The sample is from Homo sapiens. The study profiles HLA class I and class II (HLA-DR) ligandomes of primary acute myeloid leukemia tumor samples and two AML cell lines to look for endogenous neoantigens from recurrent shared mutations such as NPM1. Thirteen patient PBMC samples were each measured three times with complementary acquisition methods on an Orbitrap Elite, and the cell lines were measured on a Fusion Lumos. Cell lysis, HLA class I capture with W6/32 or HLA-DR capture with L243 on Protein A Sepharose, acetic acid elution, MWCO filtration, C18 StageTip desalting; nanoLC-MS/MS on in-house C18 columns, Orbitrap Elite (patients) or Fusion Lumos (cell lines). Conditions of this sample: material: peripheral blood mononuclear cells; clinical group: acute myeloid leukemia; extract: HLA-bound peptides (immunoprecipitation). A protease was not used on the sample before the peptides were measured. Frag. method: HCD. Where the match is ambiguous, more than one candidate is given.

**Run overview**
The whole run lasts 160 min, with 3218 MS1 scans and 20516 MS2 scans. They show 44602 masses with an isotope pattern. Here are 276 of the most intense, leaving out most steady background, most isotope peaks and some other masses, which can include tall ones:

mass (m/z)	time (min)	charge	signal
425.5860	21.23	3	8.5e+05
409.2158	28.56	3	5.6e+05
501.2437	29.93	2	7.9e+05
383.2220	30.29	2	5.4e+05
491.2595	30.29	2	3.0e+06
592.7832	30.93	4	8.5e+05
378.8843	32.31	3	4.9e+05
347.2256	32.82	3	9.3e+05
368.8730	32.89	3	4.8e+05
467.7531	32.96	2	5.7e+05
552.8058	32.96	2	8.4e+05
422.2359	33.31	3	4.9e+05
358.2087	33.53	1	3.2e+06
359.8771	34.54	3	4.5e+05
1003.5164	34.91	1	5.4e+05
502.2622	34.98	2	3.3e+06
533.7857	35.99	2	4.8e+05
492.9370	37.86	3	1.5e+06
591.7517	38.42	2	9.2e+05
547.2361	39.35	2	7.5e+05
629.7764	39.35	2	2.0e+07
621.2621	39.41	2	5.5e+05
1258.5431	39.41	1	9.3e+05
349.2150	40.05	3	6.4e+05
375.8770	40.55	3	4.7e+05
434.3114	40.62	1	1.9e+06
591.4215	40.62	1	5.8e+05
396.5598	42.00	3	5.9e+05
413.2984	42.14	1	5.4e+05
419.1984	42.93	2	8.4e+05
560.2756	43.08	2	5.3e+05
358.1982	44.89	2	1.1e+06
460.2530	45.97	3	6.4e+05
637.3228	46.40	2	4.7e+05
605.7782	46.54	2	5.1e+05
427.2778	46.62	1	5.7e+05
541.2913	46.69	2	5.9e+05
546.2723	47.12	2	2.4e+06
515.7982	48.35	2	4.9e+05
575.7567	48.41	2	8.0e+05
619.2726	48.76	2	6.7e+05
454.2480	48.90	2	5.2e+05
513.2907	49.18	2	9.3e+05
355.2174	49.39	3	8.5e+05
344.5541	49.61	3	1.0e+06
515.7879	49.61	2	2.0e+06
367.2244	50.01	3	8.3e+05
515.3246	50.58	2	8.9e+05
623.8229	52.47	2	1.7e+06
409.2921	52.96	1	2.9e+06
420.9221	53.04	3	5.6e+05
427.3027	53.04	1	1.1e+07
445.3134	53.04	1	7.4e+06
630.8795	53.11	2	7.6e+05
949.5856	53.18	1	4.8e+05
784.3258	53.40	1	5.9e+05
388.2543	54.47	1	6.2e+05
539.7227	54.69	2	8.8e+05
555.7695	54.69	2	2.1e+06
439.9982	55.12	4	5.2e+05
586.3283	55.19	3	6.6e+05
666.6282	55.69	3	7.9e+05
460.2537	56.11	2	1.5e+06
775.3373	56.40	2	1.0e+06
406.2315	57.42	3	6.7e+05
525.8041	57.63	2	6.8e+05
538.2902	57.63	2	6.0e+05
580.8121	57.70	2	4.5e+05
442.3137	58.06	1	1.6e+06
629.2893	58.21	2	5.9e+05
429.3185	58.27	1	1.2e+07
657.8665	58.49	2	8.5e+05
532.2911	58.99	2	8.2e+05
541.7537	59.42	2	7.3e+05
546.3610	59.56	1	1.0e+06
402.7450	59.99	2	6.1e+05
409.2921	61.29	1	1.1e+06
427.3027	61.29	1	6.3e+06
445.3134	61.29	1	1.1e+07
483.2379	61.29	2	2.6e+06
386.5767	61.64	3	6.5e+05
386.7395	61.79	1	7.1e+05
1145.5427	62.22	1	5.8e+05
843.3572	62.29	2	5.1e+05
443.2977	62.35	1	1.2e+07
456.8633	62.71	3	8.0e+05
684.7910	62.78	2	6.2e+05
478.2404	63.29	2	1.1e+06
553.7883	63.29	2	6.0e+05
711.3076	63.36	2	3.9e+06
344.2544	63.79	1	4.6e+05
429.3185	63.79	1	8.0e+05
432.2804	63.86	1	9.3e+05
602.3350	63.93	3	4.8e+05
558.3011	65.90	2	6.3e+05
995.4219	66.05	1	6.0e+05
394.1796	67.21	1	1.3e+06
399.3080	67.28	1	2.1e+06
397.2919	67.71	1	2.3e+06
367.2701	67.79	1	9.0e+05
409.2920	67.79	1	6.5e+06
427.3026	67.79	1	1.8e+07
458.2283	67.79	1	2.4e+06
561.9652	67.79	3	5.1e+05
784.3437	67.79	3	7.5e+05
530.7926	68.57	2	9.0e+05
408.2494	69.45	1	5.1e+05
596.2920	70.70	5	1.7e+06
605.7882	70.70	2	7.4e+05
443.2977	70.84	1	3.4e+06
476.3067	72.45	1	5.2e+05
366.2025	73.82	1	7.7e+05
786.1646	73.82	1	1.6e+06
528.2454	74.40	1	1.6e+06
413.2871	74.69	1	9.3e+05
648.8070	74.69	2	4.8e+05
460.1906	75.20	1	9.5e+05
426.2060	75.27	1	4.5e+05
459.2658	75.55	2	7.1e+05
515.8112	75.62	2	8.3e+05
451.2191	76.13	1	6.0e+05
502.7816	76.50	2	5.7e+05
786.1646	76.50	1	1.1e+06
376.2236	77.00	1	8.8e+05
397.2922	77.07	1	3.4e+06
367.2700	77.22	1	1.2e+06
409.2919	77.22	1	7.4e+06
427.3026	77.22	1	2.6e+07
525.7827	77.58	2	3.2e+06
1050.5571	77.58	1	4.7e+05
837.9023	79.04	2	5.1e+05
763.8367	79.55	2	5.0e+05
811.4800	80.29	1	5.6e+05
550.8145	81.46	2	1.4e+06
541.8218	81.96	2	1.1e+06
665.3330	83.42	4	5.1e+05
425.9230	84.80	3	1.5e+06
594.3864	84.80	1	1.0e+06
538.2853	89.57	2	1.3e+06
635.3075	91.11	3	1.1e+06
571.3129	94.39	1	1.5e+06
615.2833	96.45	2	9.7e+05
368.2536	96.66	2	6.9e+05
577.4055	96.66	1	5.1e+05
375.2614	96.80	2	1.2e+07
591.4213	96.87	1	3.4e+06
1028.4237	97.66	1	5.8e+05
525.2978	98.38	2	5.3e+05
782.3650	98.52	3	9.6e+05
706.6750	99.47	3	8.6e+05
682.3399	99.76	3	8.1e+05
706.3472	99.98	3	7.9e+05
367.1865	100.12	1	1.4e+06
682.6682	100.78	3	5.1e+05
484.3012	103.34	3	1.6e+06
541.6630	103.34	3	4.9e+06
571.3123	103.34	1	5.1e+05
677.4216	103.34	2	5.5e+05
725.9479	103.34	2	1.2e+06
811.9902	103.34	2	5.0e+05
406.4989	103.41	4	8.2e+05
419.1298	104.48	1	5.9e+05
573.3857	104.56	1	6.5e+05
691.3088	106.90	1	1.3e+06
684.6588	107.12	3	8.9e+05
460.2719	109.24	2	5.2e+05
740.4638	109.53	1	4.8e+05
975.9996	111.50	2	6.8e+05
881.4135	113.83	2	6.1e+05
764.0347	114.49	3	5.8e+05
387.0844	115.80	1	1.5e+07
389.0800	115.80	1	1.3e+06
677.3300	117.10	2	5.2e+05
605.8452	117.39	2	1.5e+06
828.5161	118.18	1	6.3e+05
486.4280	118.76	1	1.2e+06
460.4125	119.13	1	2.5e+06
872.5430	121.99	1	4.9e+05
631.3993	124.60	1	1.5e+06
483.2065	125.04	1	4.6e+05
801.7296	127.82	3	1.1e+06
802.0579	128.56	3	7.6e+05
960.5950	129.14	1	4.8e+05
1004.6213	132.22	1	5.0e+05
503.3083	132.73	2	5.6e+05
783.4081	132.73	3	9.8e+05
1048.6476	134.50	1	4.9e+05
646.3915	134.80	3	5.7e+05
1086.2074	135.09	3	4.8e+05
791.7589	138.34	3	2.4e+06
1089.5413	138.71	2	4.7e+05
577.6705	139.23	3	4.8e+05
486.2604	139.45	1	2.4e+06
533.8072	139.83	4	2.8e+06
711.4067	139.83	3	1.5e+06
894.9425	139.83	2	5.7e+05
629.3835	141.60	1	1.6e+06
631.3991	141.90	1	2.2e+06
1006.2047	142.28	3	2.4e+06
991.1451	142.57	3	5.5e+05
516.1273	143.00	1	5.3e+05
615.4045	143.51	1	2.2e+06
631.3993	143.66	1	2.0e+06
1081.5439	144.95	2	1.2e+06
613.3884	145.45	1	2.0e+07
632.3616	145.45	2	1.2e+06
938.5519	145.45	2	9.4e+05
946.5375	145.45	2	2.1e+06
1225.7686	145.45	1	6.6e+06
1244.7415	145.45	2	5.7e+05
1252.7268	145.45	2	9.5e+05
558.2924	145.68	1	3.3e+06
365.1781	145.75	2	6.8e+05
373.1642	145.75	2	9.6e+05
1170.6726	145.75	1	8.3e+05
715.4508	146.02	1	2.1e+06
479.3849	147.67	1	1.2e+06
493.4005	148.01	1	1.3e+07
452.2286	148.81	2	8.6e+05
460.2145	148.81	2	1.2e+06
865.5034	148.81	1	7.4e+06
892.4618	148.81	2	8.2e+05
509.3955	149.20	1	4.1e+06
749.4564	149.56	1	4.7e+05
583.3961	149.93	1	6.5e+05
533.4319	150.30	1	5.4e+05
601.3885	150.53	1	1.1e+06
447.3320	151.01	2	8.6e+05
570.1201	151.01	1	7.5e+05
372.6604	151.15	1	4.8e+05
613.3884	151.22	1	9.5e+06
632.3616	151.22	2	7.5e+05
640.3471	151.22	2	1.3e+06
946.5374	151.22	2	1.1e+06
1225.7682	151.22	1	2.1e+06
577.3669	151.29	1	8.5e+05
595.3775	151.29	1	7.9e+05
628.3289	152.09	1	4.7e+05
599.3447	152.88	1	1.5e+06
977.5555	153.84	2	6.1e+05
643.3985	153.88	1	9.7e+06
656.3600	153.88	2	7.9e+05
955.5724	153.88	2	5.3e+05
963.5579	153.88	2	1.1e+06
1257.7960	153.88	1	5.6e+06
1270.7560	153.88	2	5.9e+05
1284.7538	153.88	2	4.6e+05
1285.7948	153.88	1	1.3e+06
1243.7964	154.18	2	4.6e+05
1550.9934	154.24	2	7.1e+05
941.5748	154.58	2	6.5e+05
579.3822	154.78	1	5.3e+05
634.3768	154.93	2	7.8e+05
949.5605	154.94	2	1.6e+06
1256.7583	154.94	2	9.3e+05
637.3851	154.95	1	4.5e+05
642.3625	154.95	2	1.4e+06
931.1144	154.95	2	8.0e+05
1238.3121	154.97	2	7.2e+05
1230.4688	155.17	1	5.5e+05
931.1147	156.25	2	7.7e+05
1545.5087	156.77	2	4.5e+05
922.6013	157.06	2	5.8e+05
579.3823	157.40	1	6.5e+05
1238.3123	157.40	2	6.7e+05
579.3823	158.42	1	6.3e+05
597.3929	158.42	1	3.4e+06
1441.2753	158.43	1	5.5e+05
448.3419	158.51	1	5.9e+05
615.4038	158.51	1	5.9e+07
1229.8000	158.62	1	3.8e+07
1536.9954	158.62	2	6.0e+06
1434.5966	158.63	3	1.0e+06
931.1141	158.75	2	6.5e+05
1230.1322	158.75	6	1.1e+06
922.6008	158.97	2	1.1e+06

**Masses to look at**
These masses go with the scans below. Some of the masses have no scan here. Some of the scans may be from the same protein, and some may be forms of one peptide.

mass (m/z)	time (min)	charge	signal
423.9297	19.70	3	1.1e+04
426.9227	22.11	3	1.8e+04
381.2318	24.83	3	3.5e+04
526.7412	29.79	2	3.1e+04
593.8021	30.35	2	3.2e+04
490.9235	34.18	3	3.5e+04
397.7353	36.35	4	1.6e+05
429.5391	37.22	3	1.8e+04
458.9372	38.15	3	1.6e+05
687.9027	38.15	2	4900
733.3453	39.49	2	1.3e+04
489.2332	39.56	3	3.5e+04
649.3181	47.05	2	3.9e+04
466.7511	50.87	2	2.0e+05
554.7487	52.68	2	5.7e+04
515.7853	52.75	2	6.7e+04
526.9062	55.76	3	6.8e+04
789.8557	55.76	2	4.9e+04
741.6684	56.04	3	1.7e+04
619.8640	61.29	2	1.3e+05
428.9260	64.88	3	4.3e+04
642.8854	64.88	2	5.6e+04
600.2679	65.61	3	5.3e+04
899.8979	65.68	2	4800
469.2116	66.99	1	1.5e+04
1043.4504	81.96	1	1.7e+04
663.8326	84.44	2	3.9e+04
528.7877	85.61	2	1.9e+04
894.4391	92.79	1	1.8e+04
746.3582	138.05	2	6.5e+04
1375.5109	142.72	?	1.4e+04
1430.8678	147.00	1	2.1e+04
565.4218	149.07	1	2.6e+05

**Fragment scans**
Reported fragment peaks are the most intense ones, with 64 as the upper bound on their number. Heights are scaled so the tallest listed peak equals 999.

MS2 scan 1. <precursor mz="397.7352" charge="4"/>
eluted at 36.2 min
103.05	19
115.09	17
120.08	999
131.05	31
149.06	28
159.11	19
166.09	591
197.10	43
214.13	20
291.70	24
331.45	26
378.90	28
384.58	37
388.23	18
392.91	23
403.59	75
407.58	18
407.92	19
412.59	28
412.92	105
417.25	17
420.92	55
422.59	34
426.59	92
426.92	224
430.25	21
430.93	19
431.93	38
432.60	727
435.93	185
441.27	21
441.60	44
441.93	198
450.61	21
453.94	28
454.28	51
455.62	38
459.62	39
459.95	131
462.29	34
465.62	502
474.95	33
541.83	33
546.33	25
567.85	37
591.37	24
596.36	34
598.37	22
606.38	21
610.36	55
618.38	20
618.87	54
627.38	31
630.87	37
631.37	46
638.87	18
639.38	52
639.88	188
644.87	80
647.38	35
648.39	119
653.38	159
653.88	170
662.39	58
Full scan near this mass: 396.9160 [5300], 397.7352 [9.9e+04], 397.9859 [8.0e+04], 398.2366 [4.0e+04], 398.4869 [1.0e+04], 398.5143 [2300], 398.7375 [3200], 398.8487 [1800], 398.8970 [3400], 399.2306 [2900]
Suggested sequence: GRVIRGQRKGAGSVF
Reliability: very likely, 90%
Next best: none
Source protein: Large ribosomal subunit protein uL2 (RPL8, P62917)
Ions assigned: F immonium (120.08), y1 (166.09), b2-NH3 (197.10), b2 (214.13), b5²⁺ (291.70), b12³⁺ (412.92), b13³⁺ (441.93), b8²⁺ (462.29), b14³⁺ (474.95), b10-NH3²⁺ (546.33), b12-NH3²⁺ (610.36), b12²⁺ (618.87), b13-H2O²⁺ (653.38), b13-NH3²⁺ (653.88), b13²⁺ (662.39)

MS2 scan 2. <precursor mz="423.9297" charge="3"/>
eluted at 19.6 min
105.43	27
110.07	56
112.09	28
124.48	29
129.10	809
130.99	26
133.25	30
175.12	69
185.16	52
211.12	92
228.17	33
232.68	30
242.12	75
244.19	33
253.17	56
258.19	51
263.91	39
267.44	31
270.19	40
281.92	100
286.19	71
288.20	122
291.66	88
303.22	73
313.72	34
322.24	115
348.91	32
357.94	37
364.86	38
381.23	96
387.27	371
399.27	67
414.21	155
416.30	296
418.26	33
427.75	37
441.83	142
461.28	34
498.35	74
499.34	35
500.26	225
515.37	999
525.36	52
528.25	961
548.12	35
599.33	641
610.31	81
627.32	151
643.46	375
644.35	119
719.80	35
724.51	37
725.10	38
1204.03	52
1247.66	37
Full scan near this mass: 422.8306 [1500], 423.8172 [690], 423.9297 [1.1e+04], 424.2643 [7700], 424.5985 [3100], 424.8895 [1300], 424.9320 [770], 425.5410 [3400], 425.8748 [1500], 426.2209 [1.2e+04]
Suggested sequence: AREGNVKVLRK
Reliability: near certain, 99%
Next best: none
Source protein: Ankyrin repeat and SOCS box protein 3 (ASB3, Q9Y575)
Ions assigned: R-NH3 immonium (112.09), y1-H2O (129.10), b2-NH3 (211.12), VK internal (228.17), y4²⁺ (258.19), LR internal (270.19), y2-NH3 (286.19), y2 (303.22), y5-NH3²⁺ (313.72), y5²⁺ (322.24), y3-NH3 (399.27), b4 (414.21), y3 (416.30), b8²⁺ (427.75), a5 (500.26), y4 (515.37), b5 (528.25), a6 (599.33), b6 (627.32), y5 (643.46)

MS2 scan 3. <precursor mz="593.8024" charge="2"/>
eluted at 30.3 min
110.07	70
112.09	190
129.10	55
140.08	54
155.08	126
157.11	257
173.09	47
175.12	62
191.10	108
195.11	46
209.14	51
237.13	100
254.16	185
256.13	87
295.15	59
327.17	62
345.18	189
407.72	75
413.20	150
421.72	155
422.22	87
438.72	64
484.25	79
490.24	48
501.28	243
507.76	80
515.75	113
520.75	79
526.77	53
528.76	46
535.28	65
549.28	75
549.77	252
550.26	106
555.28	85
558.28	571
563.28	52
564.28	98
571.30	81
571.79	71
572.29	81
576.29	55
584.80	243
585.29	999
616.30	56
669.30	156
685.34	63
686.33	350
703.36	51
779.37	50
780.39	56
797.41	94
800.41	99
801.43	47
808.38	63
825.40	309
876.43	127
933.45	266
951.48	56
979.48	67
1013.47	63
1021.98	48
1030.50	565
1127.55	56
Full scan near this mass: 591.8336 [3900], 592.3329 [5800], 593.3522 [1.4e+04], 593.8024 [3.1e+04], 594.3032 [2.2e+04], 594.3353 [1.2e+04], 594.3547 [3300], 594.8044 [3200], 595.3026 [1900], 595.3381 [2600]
Suggested sequence: RPGPYDRPGTA
Reliability: near certain, 99%
Next best: none
Source protein: Heterogeneous nuclear ribonucleoprotein F (HNRNPF, P52597)
Ions assigned: R-NH3 immonium (112.09), PG internal (155.08), y2-H2O (173.09), y2 (191.10), b2-NH3 (237.13), b2 (254.16), PGT internal (256.13), y4-H2O (327.17), y4 (345.18), b7-NH3²⁺ (413.20), b7²⁺ (421.72), y8²⁺ (438.72), y5-NH3 (484.25), b9-NH3²⁺ (490.24), y5 (501.28), y10²⁺ (515.75), b10²⁺ (549.28), b5 (571.30), p-H2O²⁺ (584.80), p-NH3²⁺ (585.29), y6 (616.30), b6-NH3 (669.30), b6 (686.33), y7 (779.37), b7-NH3 (825.40), y8 (876.43), y9 (933.45), b9-NH3 (979.48), y10-NH3 (1013.47), y10 (1030.50)

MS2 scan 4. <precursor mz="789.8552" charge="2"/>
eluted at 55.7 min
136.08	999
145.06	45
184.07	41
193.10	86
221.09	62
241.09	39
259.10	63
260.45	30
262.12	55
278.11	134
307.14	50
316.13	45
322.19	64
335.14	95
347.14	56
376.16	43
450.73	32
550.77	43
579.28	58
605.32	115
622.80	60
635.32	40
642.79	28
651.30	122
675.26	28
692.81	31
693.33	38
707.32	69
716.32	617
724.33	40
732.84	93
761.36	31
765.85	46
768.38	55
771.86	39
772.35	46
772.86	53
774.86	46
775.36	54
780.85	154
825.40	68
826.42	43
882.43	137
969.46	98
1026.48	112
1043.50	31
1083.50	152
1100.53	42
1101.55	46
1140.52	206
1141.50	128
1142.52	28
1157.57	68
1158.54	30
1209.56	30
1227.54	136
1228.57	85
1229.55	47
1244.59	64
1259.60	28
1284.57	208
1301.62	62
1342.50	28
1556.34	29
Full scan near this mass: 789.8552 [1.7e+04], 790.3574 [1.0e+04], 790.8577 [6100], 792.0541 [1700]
Suggested sequence: GGYGSGGGSGGYGSRRF
Reliability: near certain, 99%
Next best: none
Source protein: Heterogeneous nuclear ribonucleoprotein A3 (HNRNPA3, P51991)
Ions assigned: Y immonium (136.08), GS internal (145.06), GY-CO internal (193.10), GY internal (221.09), GSGG internal (259.10), b3 (278.11), a4 (307.14), y2 (322.19), b4 (335.14), y11²⁺ (550.77), y12²⁺ (579.28), y5-NH3 (605.32), y13²⁺ (622.80), y14-NH3²⁺ (642.79), y14²⁺ (651.30), b16²⁺ (707.32), y15-NH3²⁺ (724.33), y15²⁺ (732.84), y6-NH3 (768.38), p-H2O²⁺ (780.85), y7-NH3 (825.40), y8-NH3 (882.43), y9-NH3 (969.46), y10-NH3 (1026.48), y10 (1043.50), y11-NH3 (1083.50), y11 (1100.53), y12-NH3 (1140.52), y12 (1157.57), y13-NH3 (1227.54), y13 (1244.59), y14-NH3 (1284.57), y14 (1301.62)

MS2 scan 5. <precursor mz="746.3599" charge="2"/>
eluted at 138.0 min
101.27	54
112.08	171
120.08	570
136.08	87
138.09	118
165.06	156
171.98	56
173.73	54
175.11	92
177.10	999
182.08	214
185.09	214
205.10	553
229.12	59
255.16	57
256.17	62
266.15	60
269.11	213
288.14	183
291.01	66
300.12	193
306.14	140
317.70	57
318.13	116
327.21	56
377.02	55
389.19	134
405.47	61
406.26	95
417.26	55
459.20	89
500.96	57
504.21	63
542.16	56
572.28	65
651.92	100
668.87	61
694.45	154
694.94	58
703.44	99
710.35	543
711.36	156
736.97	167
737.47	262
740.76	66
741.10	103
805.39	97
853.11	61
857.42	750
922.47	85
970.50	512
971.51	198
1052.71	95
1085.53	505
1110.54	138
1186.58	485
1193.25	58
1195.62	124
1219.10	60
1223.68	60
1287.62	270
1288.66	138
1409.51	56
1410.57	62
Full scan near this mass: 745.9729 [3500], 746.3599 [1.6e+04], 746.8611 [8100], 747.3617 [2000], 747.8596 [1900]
Suggested sequence: GFTTDLFGRDLSY
Reliability: near certain, 99%
Next best: none
Source protein: Heterogeneous nuclear ribonucleoprotein F (HNRNPF, P52597)
Ions assigned: F immonium (120.08), Y immonium (136.08), a2 (177.10), y1 (182.08), b2 (205.10), DL internal (229.12), y2 (269.11), b3-H2O (288.14), TTD-H2O internal (300.12), b3 (306.14), TTD internal (318.13), b4-H2O (389.19), b5-H2O (504.21), y6 (710.35), y7 (857.42), y8 (970.50), y9 (1085.53), b10 (1110.54), y10 (1186.58), y11 (1287.62)

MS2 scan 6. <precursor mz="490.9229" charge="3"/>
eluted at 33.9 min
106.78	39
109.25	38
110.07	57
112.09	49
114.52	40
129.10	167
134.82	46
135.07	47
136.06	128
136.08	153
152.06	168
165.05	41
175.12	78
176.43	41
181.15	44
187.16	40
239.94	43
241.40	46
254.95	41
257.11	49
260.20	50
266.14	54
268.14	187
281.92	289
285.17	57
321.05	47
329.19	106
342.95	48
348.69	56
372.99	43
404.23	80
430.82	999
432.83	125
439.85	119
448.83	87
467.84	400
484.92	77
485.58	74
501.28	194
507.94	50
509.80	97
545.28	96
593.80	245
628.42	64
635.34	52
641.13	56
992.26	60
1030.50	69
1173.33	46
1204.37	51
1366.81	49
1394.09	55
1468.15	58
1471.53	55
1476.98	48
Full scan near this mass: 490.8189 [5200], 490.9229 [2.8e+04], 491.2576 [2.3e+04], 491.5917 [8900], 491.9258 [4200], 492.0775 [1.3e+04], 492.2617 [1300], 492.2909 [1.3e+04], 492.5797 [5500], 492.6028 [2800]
Suggested sequence: QRPGPYDRPGTAR
Reliability: near certain, 99%
Next best: none
Source protein: Heterogeneous nuclear ribonucleoprotein F (HNRNPF, P52597)
Ions assigned: R-NH3 immonium (112.09), Y immonium (136.08), y1 (175.12), b2-NH3 (268.14), b2 (285.17), y6²⁺ (329.19), y4 (404.23), p-H2O³⁺ (484.92), y5 (501.28), y10²⁺ (545.28), y11²⁺ (593.80)

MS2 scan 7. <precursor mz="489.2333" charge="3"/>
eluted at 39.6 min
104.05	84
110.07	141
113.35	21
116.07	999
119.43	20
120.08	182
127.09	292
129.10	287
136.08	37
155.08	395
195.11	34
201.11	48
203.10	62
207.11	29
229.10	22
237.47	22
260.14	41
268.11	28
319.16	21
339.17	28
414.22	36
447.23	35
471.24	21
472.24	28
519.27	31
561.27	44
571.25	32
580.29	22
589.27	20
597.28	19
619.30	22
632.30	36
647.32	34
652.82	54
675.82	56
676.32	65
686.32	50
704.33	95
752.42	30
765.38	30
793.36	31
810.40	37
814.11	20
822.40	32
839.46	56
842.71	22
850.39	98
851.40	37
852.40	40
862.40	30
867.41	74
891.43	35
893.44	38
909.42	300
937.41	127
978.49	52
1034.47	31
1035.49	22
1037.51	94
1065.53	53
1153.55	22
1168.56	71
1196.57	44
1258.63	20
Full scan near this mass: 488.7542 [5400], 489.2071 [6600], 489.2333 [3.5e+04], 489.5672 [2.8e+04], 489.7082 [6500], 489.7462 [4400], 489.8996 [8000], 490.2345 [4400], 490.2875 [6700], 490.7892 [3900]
Suggested sequence: GPMKGGSFGGRSSGSP
Reliability: near certain, 99%
Next best: none
Source protein: Heterogeneous nuclear ribonucleoprotein A3 (HNRNPA3, P51991)
Ions assigned: M immonium (104.05), y1 (116.07), F immonium (120.08), a2 (127.09), b2 (155.08), PM-CO internal (201.11), y2 (203.10), PM internal (229.10), MK internal (260.14), b3-H2O (268.11), b4 (414.22), b5 (471.24), b7-H2O (597.28), b14²⁺ (632.30), y7 (647.32), b15²⁺ (675.82), b15²⁺ 13C (676.32), y8-H2O (686.32), y8 (704.33), y9 (851.40), y9 13C (852.40), y12-H2O (1034.47)

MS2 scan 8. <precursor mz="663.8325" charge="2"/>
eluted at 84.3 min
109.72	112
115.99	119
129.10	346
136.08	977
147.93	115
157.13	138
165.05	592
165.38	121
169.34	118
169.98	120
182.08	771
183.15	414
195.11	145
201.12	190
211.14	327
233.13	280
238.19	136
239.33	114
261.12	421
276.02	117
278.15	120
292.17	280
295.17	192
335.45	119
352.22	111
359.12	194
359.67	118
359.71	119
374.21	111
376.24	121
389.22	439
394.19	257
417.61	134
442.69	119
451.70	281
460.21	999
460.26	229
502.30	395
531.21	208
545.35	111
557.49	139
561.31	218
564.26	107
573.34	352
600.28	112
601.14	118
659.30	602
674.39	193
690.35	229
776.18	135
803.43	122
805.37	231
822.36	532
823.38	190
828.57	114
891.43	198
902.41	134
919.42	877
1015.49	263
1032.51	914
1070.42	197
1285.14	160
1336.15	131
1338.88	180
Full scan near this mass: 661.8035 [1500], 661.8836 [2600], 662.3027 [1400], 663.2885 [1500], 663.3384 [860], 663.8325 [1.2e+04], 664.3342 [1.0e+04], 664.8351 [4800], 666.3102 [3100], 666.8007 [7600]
Suggested sequence: LPYKATENDIY
Reliability: near certain, 99%
Next best: none
Source protein: Heterogeneous nuclear ribonucleoprotein F (HNRNPF, P52597)
Ions assigned: Y immonium (136.08), y1 (182.08), a2 (183.15), b2 (211.14), y2 (295.17), END internal (359.12), b3 (374.21), PYK internal (389.22), b4 (502.30), a5 (545.35), PYKAT internal (561.31), b5 (573.34), b6 (674.39), PYKATE internal (690.35), b7 (803.43), b9-NH3 (1015.49), b9 (1032.51)

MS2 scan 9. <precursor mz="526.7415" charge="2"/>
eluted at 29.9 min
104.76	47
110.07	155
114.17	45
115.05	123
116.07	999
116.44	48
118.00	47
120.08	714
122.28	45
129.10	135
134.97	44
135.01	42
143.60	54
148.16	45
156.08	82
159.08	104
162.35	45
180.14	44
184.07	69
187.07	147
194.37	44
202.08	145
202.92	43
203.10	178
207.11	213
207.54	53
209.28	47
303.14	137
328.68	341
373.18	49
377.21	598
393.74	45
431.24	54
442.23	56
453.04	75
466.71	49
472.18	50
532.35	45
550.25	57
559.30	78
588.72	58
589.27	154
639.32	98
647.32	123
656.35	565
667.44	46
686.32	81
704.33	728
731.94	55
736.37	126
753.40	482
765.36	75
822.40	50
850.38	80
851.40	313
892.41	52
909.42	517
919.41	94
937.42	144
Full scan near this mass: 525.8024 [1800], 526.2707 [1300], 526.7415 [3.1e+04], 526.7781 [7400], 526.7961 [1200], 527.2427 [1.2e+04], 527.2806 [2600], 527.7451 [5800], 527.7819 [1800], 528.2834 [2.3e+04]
Relative to scan 7, the neutral mass is about 413.21 Da lighter. Shared peaks include scan 7's y1, y2, y7, y8 and y9.
Suggested sequence: GGSFGGRSSGSP
Reliability: near certain, 99%
Next best: none
Source protein: Heterogeneous nuclear ribonucleoprotein A3 (HNRNPA3, P51991)
Ions assigned: b2 (115.05), y1 (116.07), F immonium (120.08), b3-H2O (184.07), b3 (202.08), y2 (203.10), y7 (647.32), y8-H2O (686.32), y8 (704.33), b10 (850.38), y9 (851.40), a11 (909.42), b11 (937.42)

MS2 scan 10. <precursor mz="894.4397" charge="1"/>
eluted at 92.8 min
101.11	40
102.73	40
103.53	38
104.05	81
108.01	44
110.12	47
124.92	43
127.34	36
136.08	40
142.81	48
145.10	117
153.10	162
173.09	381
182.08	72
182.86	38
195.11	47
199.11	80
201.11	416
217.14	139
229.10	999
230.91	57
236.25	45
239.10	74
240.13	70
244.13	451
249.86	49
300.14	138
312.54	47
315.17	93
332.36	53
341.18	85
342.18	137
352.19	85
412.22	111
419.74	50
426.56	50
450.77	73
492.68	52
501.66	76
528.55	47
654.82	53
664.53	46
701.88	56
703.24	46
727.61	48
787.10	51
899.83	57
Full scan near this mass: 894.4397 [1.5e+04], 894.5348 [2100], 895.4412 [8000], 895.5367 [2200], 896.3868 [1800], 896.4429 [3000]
Suggested sequence: TAAAPMIGY
Reliability: near certain, 99%
Next best: none
Source protein: Probable ATP-dependent RNA helicase DDX5 (DDX5, P17844)
Ions assigned: M immonium (104.05), Y immonium (136.08), a2 (145.10), b2 (173.09), y1 (182.08), y2 (239.10), AAP internal (240.13), b3 (244.13), APM internal (300.14), b4 (315.17), PMI internal (342.18), y3 (352.19), b5 (412.22)

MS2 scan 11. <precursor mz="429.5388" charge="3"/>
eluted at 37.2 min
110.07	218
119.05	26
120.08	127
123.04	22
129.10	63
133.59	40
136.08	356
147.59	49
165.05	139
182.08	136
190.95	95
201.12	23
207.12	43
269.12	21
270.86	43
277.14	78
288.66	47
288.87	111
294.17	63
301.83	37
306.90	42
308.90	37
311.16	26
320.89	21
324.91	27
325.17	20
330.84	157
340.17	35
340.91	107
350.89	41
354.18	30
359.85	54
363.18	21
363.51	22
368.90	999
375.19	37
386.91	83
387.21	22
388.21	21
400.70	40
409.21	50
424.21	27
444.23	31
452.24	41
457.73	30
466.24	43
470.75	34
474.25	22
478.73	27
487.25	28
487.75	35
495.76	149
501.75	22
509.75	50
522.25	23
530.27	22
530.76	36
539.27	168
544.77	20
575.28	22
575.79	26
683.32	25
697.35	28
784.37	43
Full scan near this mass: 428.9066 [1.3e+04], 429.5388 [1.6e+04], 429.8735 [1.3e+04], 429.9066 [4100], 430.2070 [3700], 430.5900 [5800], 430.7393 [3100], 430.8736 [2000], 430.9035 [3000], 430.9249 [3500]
Suggested sequence: HRFYGRNSSY
Reliability: near certain, 99%
Next best: none
Source protein: Ras GTPase-activating protein-binding protein 2 (G3BP2, Q9UN86)
Ions assigned: H immonium (110.07), F immonium (120.08), Y immonium (136.08), b2²⁺ (147.59), y1 (182.08), y2 (269.12), b2-NH3 (277.14), b2 (294.17), b6-NH3²⁺ (400.70), b6²⁺ (409.21), b3-NH3 (424.21), b7-NH3²⁺ (457.73), b7²⁺ (466.24), b8²⁺ (509.75), b9-NH3²⁺ (544.77), y9²⁺ (575.28), y9²⁺ 13C (575.79), y6 (683.32)

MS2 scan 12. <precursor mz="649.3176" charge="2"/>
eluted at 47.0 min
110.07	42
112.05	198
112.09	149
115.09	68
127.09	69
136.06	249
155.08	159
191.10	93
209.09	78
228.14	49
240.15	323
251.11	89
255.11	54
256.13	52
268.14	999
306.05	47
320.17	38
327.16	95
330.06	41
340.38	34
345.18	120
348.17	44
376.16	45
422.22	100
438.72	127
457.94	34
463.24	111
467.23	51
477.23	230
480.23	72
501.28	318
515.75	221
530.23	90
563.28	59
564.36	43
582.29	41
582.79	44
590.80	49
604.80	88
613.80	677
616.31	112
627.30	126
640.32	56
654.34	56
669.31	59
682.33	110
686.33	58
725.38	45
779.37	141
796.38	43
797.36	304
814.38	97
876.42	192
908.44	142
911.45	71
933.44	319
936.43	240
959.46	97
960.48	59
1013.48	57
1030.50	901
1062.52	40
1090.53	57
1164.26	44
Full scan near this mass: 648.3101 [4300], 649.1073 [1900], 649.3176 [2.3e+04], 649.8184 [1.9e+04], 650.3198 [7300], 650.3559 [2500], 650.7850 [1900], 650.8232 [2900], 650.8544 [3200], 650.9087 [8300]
Against scan 3, this peptide measures about 111.03 Da heavier. The peaks in common include scan 3's y5, y6, y7, y8, y8²⁺, y9, y10 and y10²⁺. Shifted by that mass, divided by the ion's charge: that scan's b5 to 682.33 (b6 here), b6 to 797.36 (b7 here), b7²⁺ to 477.23 (b8²⁺ here), b10²⁺ to 604.80 (b11²⁺ here).
Suggested sequence: (-17.03)-QRPGPYDRPGTA
Reliability: near certain, 99%
Next best: none
Source protein: Heterogeneous nuclear ribonucleoprotein F (HNRNPF, P52597)
Ions assigned: R-NH3 immonium (112.09), PG-CO internal (127.09), PG internal (155.08), y2 (191.10), a2 (240.15), b2-NH3 (251.11), PGT internal (256.13), b2 (268.14), y4-H2O (327.16), y4 (345.18), b3-NH3 (348.17), b4 (422.22), y8²⁺ (438.72), y9²⁺ (467.23), b8²⁺ (477.23), y5 (501.28), y10²⁺ (515.75), PGPYD internal (530.23), b11²⁺ (604.80), y6 (616.31), p-H2O²⁺ (640.32), b6 (682.33), y7 (779.37), b7 (797.36), y8 (876.42), y9 (933.44), b8-NH3 (936.43), y10-NH3 (1013.48), y10 (1030.50), b10-NH3 (1090.53)

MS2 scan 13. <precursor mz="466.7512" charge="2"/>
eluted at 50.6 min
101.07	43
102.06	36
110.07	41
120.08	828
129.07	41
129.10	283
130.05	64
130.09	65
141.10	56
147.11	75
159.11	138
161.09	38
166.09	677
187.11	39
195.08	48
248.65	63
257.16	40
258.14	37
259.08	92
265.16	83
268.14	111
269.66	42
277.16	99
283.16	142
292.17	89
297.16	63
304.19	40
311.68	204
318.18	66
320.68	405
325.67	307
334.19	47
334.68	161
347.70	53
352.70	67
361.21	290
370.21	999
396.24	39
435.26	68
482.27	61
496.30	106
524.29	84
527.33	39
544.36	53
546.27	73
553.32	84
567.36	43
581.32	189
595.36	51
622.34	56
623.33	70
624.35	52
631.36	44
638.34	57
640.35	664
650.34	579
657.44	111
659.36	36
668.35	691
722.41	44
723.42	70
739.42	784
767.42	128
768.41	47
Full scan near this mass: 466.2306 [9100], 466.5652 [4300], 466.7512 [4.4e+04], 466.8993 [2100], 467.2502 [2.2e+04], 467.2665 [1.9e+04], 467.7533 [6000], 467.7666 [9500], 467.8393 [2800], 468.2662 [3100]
Suggested sequence: (-17.03)-QRKGAGSVF
Reliability: near certain, 99%
Next best: none
Source protein: Large ribosomal subunit protein uL2 (RPL8, P62917)
Ions assigned: Q immonium (101.07), F immonium (120.08), y1 (166.09), KGA internal (257.16), y2 (265.16), b2 (268.14), b7-H2O²⁺ (325.67), b7²⁺ (334.68), b3 (396.24), a5 (496.30), b5 (524.29), a6 (553.32), b6 (581.32), a7 (640.35), b7-H2O (650.34), b7 (668.35), a8 (739.42), b8 (767.42)

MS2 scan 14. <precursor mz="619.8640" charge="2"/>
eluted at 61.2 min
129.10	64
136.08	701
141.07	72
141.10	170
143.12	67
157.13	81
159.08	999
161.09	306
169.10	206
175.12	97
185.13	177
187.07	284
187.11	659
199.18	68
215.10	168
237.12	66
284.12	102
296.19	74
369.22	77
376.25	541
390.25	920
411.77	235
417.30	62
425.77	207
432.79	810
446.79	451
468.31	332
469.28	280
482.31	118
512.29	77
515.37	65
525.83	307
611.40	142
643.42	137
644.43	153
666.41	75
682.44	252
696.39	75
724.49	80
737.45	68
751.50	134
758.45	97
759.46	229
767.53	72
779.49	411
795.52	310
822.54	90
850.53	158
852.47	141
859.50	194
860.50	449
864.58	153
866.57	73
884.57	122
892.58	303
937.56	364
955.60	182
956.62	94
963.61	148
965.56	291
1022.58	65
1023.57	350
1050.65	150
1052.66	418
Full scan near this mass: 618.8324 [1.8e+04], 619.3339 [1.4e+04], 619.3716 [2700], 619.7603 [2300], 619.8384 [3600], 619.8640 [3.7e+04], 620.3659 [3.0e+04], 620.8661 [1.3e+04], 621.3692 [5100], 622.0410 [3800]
Suggested sequence: DAPAGRKVGLIAA
Reliability: near certain, 99%
Next best: none
Source protein: Large ribosomal subunit protein uL2 (RPL8, P62917)
Ions assigned: a2 (159.08), y2 (161.09), b2 (187.07), b3 (284.12), b7 (696.39), b9 (852.47), y9 (884.57), a10 (937.56), y10 (955.60), b10 (965.56), y11 (1052.66)

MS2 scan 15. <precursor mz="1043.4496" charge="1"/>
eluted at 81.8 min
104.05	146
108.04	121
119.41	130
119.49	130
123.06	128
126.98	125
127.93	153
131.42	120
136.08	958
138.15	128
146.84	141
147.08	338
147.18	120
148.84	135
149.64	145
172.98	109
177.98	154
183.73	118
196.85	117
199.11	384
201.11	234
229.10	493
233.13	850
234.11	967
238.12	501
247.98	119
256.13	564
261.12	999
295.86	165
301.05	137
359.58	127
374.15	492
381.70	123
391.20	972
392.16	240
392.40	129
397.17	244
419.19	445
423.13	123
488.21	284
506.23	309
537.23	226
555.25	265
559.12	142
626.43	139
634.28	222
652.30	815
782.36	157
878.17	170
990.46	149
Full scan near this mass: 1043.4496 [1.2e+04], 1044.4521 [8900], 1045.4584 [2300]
Suggested sequence: YPMPTGYSQ
Reliability: very likely, 95%
Next best: none
Source protein: Probable ATP-dependent RNA helicase DDX5 (DDX5, P17844)
Ions assigned: M immonium (104.05), Y immonium (136.08), y1 (147.08), PT internal (199.11), PM-CO internal (201.11), PM internal (229.10), a2 (233.13), y2 (234.11), PTG-H2O internal (238.12), PTG internal (256.13), b2 (261.12), b3 (392.16), y3 (397.17), PTGY internal (419.19), PTGYS internal (506.23), y5-H2O (537.23), y5 (555.25), y6-H2O (634.28), y6 (652.30)

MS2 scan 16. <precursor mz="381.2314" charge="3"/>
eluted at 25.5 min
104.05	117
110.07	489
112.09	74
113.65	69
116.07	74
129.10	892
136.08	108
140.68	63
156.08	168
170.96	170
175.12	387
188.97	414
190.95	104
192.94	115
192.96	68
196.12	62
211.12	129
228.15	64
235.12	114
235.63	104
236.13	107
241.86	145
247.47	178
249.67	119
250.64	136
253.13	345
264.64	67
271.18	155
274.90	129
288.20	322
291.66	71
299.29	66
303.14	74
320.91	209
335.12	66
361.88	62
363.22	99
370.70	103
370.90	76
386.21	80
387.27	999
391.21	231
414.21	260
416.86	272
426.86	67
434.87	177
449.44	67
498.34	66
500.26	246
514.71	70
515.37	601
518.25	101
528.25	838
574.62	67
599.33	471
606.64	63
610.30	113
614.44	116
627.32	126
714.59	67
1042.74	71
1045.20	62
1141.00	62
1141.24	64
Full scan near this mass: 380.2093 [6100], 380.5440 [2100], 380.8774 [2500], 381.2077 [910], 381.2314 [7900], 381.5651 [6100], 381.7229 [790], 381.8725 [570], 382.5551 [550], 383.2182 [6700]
Compared with scan 2, the neutral mass is about 128.09 Da lighter. Recurring here: that scan's b4, b5 and b6. Moved by the same mass: that scan's y2 to 175.12 (y1 here), y3 to 288.20 (y2 here), y4 to 387.27 (y3 here), y5 to 515.37 (y4 here).
Suggested sequence: AREGNVKVLR
Reliability: near certain, 99%
Next best: none
Source protein: Ankyrin repeat and SOCS box protein 3 (ASB3, Q9Y575)
Ions assigned: R-NH3 immonium (112.09), y1 (175.12), b2-NH3 (211.12), b2 (228.15), y4-NH3²⁺ (249.67), y2-NH3 (271.18), y2 (288.20), a4 (386.21), y3 (387.27), b4 (414.21), y4-NH3 (498.34), a5 (500.26), y4 (515.37), b5 (528.25), a6 (599.33), b6-NH3 (610.30), y5 (614.44), b6 (627.32)

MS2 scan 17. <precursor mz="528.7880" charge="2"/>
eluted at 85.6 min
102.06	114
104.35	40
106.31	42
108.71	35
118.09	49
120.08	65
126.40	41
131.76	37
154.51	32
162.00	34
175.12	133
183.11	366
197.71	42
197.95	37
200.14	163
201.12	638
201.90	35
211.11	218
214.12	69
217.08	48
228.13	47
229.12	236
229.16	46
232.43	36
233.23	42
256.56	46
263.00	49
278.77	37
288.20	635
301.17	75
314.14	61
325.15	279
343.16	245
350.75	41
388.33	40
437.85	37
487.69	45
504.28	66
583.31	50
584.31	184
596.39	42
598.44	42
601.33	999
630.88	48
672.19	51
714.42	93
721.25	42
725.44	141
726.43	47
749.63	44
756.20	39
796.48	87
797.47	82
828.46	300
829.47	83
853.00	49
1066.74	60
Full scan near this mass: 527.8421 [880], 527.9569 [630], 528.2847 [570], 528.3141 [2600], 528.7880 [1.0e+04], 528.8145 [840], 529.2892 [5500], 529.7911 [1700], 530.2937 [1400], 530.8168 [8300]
Suggested sequence: EVNIPTDLR
Reliability: near certain, 99%
Next best: none
Source protein: B-cell scaffold protein with ankyrin repeats (BANK1, Q8NDB2)
Ions assigned: a1 (102.06), y1 (175.12), NI-CO internal (200.14), a2 (201.12), b2-H2O (211.11), VN internal (214.12), TD internal (217.08), NI internal (228.13), b2 (229.12), y2 (288.20), y5²⁺ (301.17), PTD internal (314.14), b3-H2O (325.15), b3 (343.16), y4 (504.28), y5-NH3 (584.31), y5 (601.33), y6 (714.42), y7 (828.46)

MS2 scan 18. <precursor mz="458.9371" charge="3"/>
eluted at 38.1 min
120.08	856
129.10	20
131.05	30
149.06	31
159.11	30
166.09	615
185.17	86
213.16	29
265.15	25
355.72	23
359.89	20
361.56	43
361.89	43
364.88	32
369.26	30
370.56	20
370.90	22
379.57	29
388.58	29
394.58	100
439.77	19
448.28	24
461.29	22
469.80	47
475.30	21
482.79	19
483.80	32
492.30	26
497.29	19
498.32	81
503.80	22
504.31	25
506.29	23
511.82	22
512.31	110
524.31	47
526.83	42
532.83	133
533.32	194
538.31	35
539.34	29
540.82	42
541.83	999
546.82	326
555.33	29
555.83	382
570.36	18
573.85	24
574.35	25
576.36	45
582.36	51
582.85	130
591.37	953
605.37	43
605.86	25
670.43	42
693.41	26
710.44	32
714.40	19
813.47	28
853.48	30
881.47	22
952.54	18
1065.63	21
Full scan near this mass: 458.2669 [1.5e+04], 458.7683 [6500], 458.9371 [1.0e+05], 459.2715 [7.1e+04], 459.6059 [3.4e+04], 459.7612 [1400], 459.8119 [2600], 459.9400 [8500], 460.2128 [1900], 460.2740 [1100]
Against scan 1, the neutral mass is about 213.12 Da lighter. Shared peaks include that scan's y1. Moved by the same mass, divided by the ion's charge: scan 1's b8²⁺ to 355.72 (b6²⁺ here), b12²⁺ to 512.31 (b10²⁺ here), b13²⁺ to 555.83 (b11²⁺ here).
Suggested sequence: VIRGQRKGAGSVF
Reliability: near certain, 99%
Next best: none
Source protein: Large ribosomal subunit protein uL2 (RPL8, P62917)
Ions assigned: F immonium (120.08), y1 (166.09), a2 (185.17), b2 (213.16), y2 (265.15), b6²⁺ (355.72), b3 (369.26), b8-NH3²⁺ (439.77), b8²⁺ (448.28), b9²⁺ (483.80), b10-NH3²⁺ (503.80), b10²⁺ (512.31), b11-H2O²⁺ (546.82), b11²⁺ (555.83), b12²⁺ (605.37), b6-NH3 (693.41), b6 (710.44)

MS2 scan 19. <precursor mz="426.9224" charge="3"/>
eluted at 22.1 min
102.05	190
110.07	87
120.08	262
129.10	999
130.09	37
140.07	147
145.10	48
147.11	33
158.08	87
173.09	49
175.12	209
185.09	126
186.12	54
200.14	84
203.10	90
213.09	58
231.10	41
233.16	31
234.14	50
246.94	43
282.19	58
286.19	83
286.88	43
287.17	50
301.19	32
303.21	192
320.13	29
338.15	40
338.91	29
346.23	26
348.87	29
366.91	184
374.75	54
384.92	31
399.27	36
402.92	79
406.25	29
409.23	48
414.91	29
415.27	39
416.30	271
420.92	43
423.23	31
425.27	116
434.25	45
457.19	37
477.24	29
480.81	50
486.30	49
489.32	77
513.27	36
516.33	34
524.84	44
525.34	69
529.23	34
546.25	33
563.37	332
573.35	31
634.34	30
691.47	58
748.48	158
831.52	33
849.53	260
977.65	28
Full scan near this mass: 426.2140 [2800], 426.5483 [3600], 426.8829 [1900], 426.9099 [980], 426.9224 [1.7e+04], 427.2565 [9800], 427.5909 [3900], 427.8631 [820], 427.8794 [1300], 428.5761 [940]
Suggested sequence: ETAKTGKFLKR
Reliability: near certain, 99%
Next best: none
Source protein: Bcl-2-associated transcription factor 1 (BCLAF1, Q9NYF8)
Ions assigned: a1 (102.05), F immonium (120.08), TA-CO internal (145.10), TA internal (173.09), y1 (175.12), GK internal (186.12), y3-NH3²⁺ (200.14), a2 (203.10), b2-H2O (213.09), b2 (231.10), y4²⁺ (282.19), y2-NH3 (286.19), KTG internal (287.17), TAK internal (301.19), y2 (303.21), y5²⁺ (346.23), y6²⁺ (374.75), y3-NH3 (399.27), KTGK internal (415.27), y3 (416.30), p-H2O³⁺ (420.92), b8-H2O²⁺ (423.23), y7²⁺ (425.27), y8²⁺ (489.32), b5-H2O (513.27), y9²⁺ (524.84), y4 (563.37), y5 (691.47), y6 (748.48), y7-H2O (831.52), y7 (849.53)

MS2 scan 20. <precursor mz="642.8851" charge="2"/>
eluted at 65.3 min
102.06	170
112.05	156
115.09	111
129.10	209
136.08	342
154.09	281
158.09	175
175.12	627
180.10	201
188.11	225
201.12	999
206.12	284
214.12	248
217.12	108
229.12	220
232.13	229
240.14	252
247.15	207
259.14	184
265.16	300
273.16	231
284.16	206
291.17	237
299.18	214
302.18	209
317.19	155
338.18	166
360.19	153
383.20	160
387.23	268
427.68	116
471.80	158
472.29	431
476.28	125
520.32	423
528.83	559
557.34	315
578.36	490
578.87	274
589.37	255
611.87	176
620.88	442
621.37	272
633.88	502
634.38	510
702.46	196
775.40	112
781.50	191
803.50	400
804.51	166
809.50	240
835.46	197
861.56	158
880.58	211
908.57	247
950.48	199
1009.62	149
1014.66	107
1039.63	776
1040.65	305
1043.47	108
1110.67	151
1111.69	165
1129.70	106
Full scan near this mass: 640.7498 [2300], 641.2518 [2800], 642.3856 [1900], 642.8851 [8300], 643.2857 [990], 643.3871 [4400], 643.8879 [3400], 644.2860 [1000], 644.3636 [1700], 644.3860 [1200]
Suggested sequence: EVPRTIIVTTR
Reliability: near certain, 99%
Next best: none
Source protein: UDP-N-acetylglucosamine--peptide N-acetylglucosaminyltransferase 110 kDa subunit (OGT, O15294)
Ions assigned: a1 (102.06), y1-NH3 (158.09), y1 (175.12), a2 (201.12), b2 (229.12), y2-NH3 (259.14), y3-NH3 (360.19), y8-NH3²⁺ (471.80), y4 (476.28), y9-NH3²⁺ (520.32), y9²⁺ (528.83), y10²⁺ (578.36), y5 (589.37), p-H2O²⁺ (633.88), p-NH3²⁺ (634.38), y6 (702.46), a7 (781.50), y7 (803.50), b7 (809.50), b8 (908.57), b9 (1009.62), y9-NH3 (1039.63), b10 (1110.67)

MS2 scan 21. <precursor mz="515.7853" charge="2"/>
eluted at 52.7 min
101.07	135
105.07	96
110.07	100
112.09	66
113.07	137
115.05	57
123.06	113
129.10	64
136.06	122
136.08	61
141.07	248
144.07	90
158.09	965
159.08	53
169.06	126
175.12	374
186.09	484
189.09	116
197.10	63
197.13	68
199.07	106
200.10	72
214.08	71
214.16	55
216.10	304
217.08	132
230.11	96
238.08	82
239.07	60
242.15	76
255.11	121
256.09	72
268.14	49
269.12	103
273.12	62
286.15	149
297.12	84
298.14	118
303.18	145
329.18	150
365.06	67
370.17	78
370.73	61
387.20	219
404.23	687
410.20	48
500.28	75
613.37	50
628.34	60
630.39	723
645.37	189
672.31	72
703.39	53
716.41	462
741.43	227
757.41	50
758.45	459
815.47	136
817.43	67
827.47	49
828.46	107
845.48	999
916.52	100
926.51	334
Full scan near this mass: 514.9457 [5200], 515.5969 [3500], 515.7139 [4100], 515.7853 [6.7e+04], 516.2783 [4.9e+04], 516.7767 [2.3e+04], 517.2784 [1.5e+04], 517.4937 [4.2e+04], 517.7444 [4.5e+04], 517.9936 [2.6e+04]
Suggested sequence: NASQLITQR
Reliability: near certain, 99%
Next best: none
Source protein: Prohibitin-2 (PHB2, Q99623)
Ions assigned: Q immonium (101.07), R-NH3 immonium (112.09), AS-H2O internal (141.07), a2 (158.09), AS internal (159.08), b2-NH3 (169.06), y1 (175.12), b2 (186.09), QL-CO internal (214.16), SQ internal (216.10), TQ internal (230.11), QL internal (242.15), b3-H2O (255.11), b3-NH3 (256.09), b3 (273.12), y2-NH3 (286.15), y2 (303.18), SQL internal (329.18), y6-H2O²⁺ (370.73), y3-NH3 (387.20), y3 (404.23), y4-NH3 (500.28), y5-NH3 (613.37), y5 (630.39), y6-NH3 (741.43), y6 (758.45), y7-H2O (827.47), y7-NH3 (828.46), y7 (845.48), y8 (916.52)

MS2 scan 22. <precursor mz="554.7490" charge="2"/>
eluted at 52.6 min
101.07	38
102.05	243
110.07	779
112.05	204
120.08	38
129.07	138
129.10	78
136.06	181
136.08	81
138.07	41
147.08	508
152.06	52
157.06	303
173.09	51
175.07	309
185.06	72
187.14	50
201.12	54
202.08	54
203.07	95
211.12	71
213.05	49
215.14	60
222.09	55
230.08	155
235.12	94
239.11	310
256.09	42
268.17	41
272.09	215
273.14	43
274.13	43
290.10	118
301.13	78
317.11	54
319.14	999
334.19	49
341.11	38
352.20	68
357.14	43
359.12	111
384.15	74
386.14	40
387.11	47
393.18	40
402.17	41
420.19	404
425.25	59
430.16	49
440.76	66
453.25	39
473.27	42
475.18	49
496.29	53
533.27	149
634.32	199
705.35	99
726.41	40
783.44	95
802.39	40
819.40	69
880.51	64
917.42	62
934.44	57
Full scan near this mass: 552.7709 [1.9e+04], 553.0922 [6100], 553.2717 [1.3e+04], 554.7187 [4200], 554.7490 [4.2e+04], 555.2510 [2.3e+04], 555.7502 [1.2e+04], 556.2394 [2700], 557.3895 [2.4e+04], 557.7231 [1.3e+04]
Suggested sequence: SSDNATLTHY
Reliability: near certain, 99%
Next best: none
Source protein: Protein TASOR 2 (TASOR2, Q5VWN6)
Ions assigned: H immonium (110.07), Y immonium (136.08), a2 (147.08), b2-H2O (157.06), AT internal (173.09), b2 (175.07), SD-H2O internal (185.06), TL-CO internal (187.14), DN-CO internal (202.08), SD internal (203.07), TH-CO internal (211.12), TL internal (215.14), DN internal (230.08), TH internal (239.11), b3-H2O (272.09), b3 (290.10), y2-H2O (301.13), SDN internal (317.11), y2 (319.14), LTH-H2O internal (334.19), LTH internal (352.20), b4-H2O (386.14), b4-NH3 (387.11), y3-H2O (402.17), y3 (420.19), TLTH internal (453.25), b5 (475.18), y4 (533.27), y5 (634.32), y6 (705.35), y7 (819.40), y8 (934.44)

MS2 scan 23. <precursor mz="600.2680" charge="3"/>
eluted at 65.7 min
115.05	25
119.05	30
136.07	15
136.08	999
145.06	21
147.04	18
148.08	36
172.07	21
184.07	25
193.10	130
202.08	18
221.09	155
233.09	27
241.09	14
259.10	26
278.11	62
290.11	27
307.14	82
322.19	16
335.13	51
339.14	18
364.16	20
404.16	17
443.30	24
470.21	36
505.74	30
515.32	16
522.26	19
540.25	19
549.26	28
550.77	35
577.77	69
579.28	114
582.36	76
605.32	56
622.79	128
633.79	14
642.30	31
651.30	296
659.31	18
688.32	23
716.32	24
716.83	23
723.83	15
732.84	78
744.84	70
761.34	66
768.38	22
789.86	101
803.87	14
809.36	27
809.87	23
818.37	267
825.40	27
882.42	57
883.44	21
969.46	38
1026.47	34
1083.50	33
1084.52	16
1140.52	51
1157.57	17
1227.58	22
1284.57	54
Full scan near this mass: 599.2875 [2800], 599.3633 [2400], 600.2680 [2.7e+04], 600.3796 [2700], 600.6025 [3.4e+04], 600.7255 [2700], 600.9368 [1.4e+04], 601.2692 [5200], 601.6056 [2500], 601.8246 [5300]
Compared with scan 4, this peptide measures about 220.09 Da heavier. Shared peaks include scan 4's y2, y11²⁺, y12²⁺, y13²⁺, y14²⁺ and y15²⁺.
Suggested sequence: YGGGYGSGGGSGGYGSRRF
Reliability: near certain, 99%
Next best: none
Source protein: Heterogeneous nuclear ribonucleoprotein A3 (HNRNPA3, P51991)
Ions assigned: GG internal (115.05), Y immonium (136.08), GS internal (145.06), y1-H2O (148.08), GGG internal (172.07), GSG-H2O internal (184.07), a2 (193.10), GSG internal (202.08), b2 (221.09), GSGG internal (259.10), b3 (278.11), a4 (307.14), y2 (322.19), b4 (335.13), y11²⁺ (550.77), y12²⁺ (579.28), y5-NH3 (605.32), y13²⁺ (622.79), y14-H2O²⁺ (642.30), y14²⁺ (651.30), y15-H2O²⁺ (723.83), y15²⁺ (732.84), y16²⁺ (761.34), y6-NH3 (768.38), y17²⁺ (789.86), y18-H2O²⁺ (809.36), y18²⁺ (818.37), y7-NH3 (825.40), y8-NH3 (882.42), y9-NH3 (969.46), y10-NH3 (1026.47), y11-NH3 (1083.50), y12-NH3 (1140.52), y14-NH3 (1284.57)

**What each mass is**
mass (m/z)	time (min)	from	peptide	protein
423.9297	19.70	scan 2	AREGNVKVLRK	ASB3
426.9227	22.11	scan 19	ETAKTGKFLKR	BCLAF1
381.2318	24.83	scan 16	AREGNVKVLR	ASB3
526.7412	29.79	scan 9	GGSFGGRSSGSP	HNRNPA3
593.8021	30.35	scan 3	RPGPYDRPGTA	HNRNPF
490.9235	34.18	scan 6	QRPGPYDRPGTAR	HNRNPF
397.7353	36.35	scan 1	GRVIRGQRKGAGSVF	RPL8
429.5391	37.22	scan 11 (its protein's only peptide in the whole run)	HRFYGRNSSY	G3BP2 (rests on one peptide)
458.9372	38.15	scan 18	VIRGQRKGAGSVF	RPL8
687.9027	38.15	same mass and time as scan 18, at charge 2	VIRGQRKGAGSVF	RPL8
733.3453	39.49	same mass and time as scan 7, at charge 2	GPMKGGSFGGRSSGSP	HNRNPA3
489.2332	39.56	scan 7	GPMKGGSFGGRSSGSP	HNRNPA3
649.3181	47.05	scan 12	(-17.03)-QRPGPYDRPGTA	HNRNPF
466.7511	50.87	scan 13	(-17.03)-QRKGAGSVF	RPL8
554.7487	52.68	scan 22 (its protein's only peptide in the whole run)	SSDNATLTHY	TASOR2 (rests on one peptide)
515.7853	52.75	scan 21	NASQLITQR	PHB2
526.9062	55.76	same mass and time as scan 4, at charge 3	GGYGSGGGSGGYGSRRF	HNRNPA3
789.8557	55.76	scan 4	GGYGSGGGSGGYGSRRF	HNRNPA3
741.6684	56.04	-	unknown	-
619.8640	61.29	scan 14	DAPAGRKVGLIAA	RPL8
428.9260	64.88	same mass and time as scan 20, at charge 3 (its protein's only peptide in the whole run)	EVPRTIIVTTR	OGT (rests on one peptide)
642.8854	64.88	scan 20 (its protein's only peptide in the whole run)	EVPRTIIVTTR	OGT (rests on one peptide)
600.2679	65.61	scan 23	YGGGYGSGGGSGGYGSRRF	HNRNPA3
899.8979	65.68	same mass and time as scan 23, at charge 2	YGGGYGSGGGSGGYGSRRF	HNRNPA3
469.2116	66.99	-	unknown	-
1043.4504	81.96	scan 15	YPMPTGYSQ	DDX5
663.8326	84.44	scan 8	LPYKATENDIY	HNRNPF
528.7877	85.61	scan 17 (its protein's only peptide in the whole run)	EVNIPTDLR	BANK1 (rests on one peptide)
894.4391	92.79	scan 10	TAAAPMIGY	DDX5
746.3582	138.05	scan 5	GFTTDLFGRDLSY	HNRNPF
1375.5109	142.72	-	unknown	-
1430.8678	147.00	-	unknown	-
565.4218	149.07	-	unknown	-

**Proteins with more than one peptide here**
- Scans 1, 13, 14 and 18: 4 peptides of Large ribosomal subunit protein uL2 (RPL8, P62917). These scans cover residues 2-16 and 228-240 of its 257 residues.
- Scans 2 and 16: 2 peptides of Ankyrin repeat and SOCS box protein 3 (ASB3, Q9Y575). These scans cover residues 18-28 of its 518 residues.
- Scans 3, 5, 6, 8 and 12: 5 peptides of Heterogeneous nuclear ribonucleoprotein F (HNRNPF, P52597). These scans cover residues 205-217, 254-266 and 296-306 of its 415 residues.
- Scans 4, 7, 9 and 23: 4 peptides of Heterogeneous nuclear ribonucleoprotein A3 (HNRNPA3, P51991). These scans cover residues 344-378 of its 378 residues.
- Scans 10 and 15: 2 peptides of Probable ATP-dependent RNA helicase DDX5 (DDX5, P17844). These scans cover residues 598-614 of its 614 residues.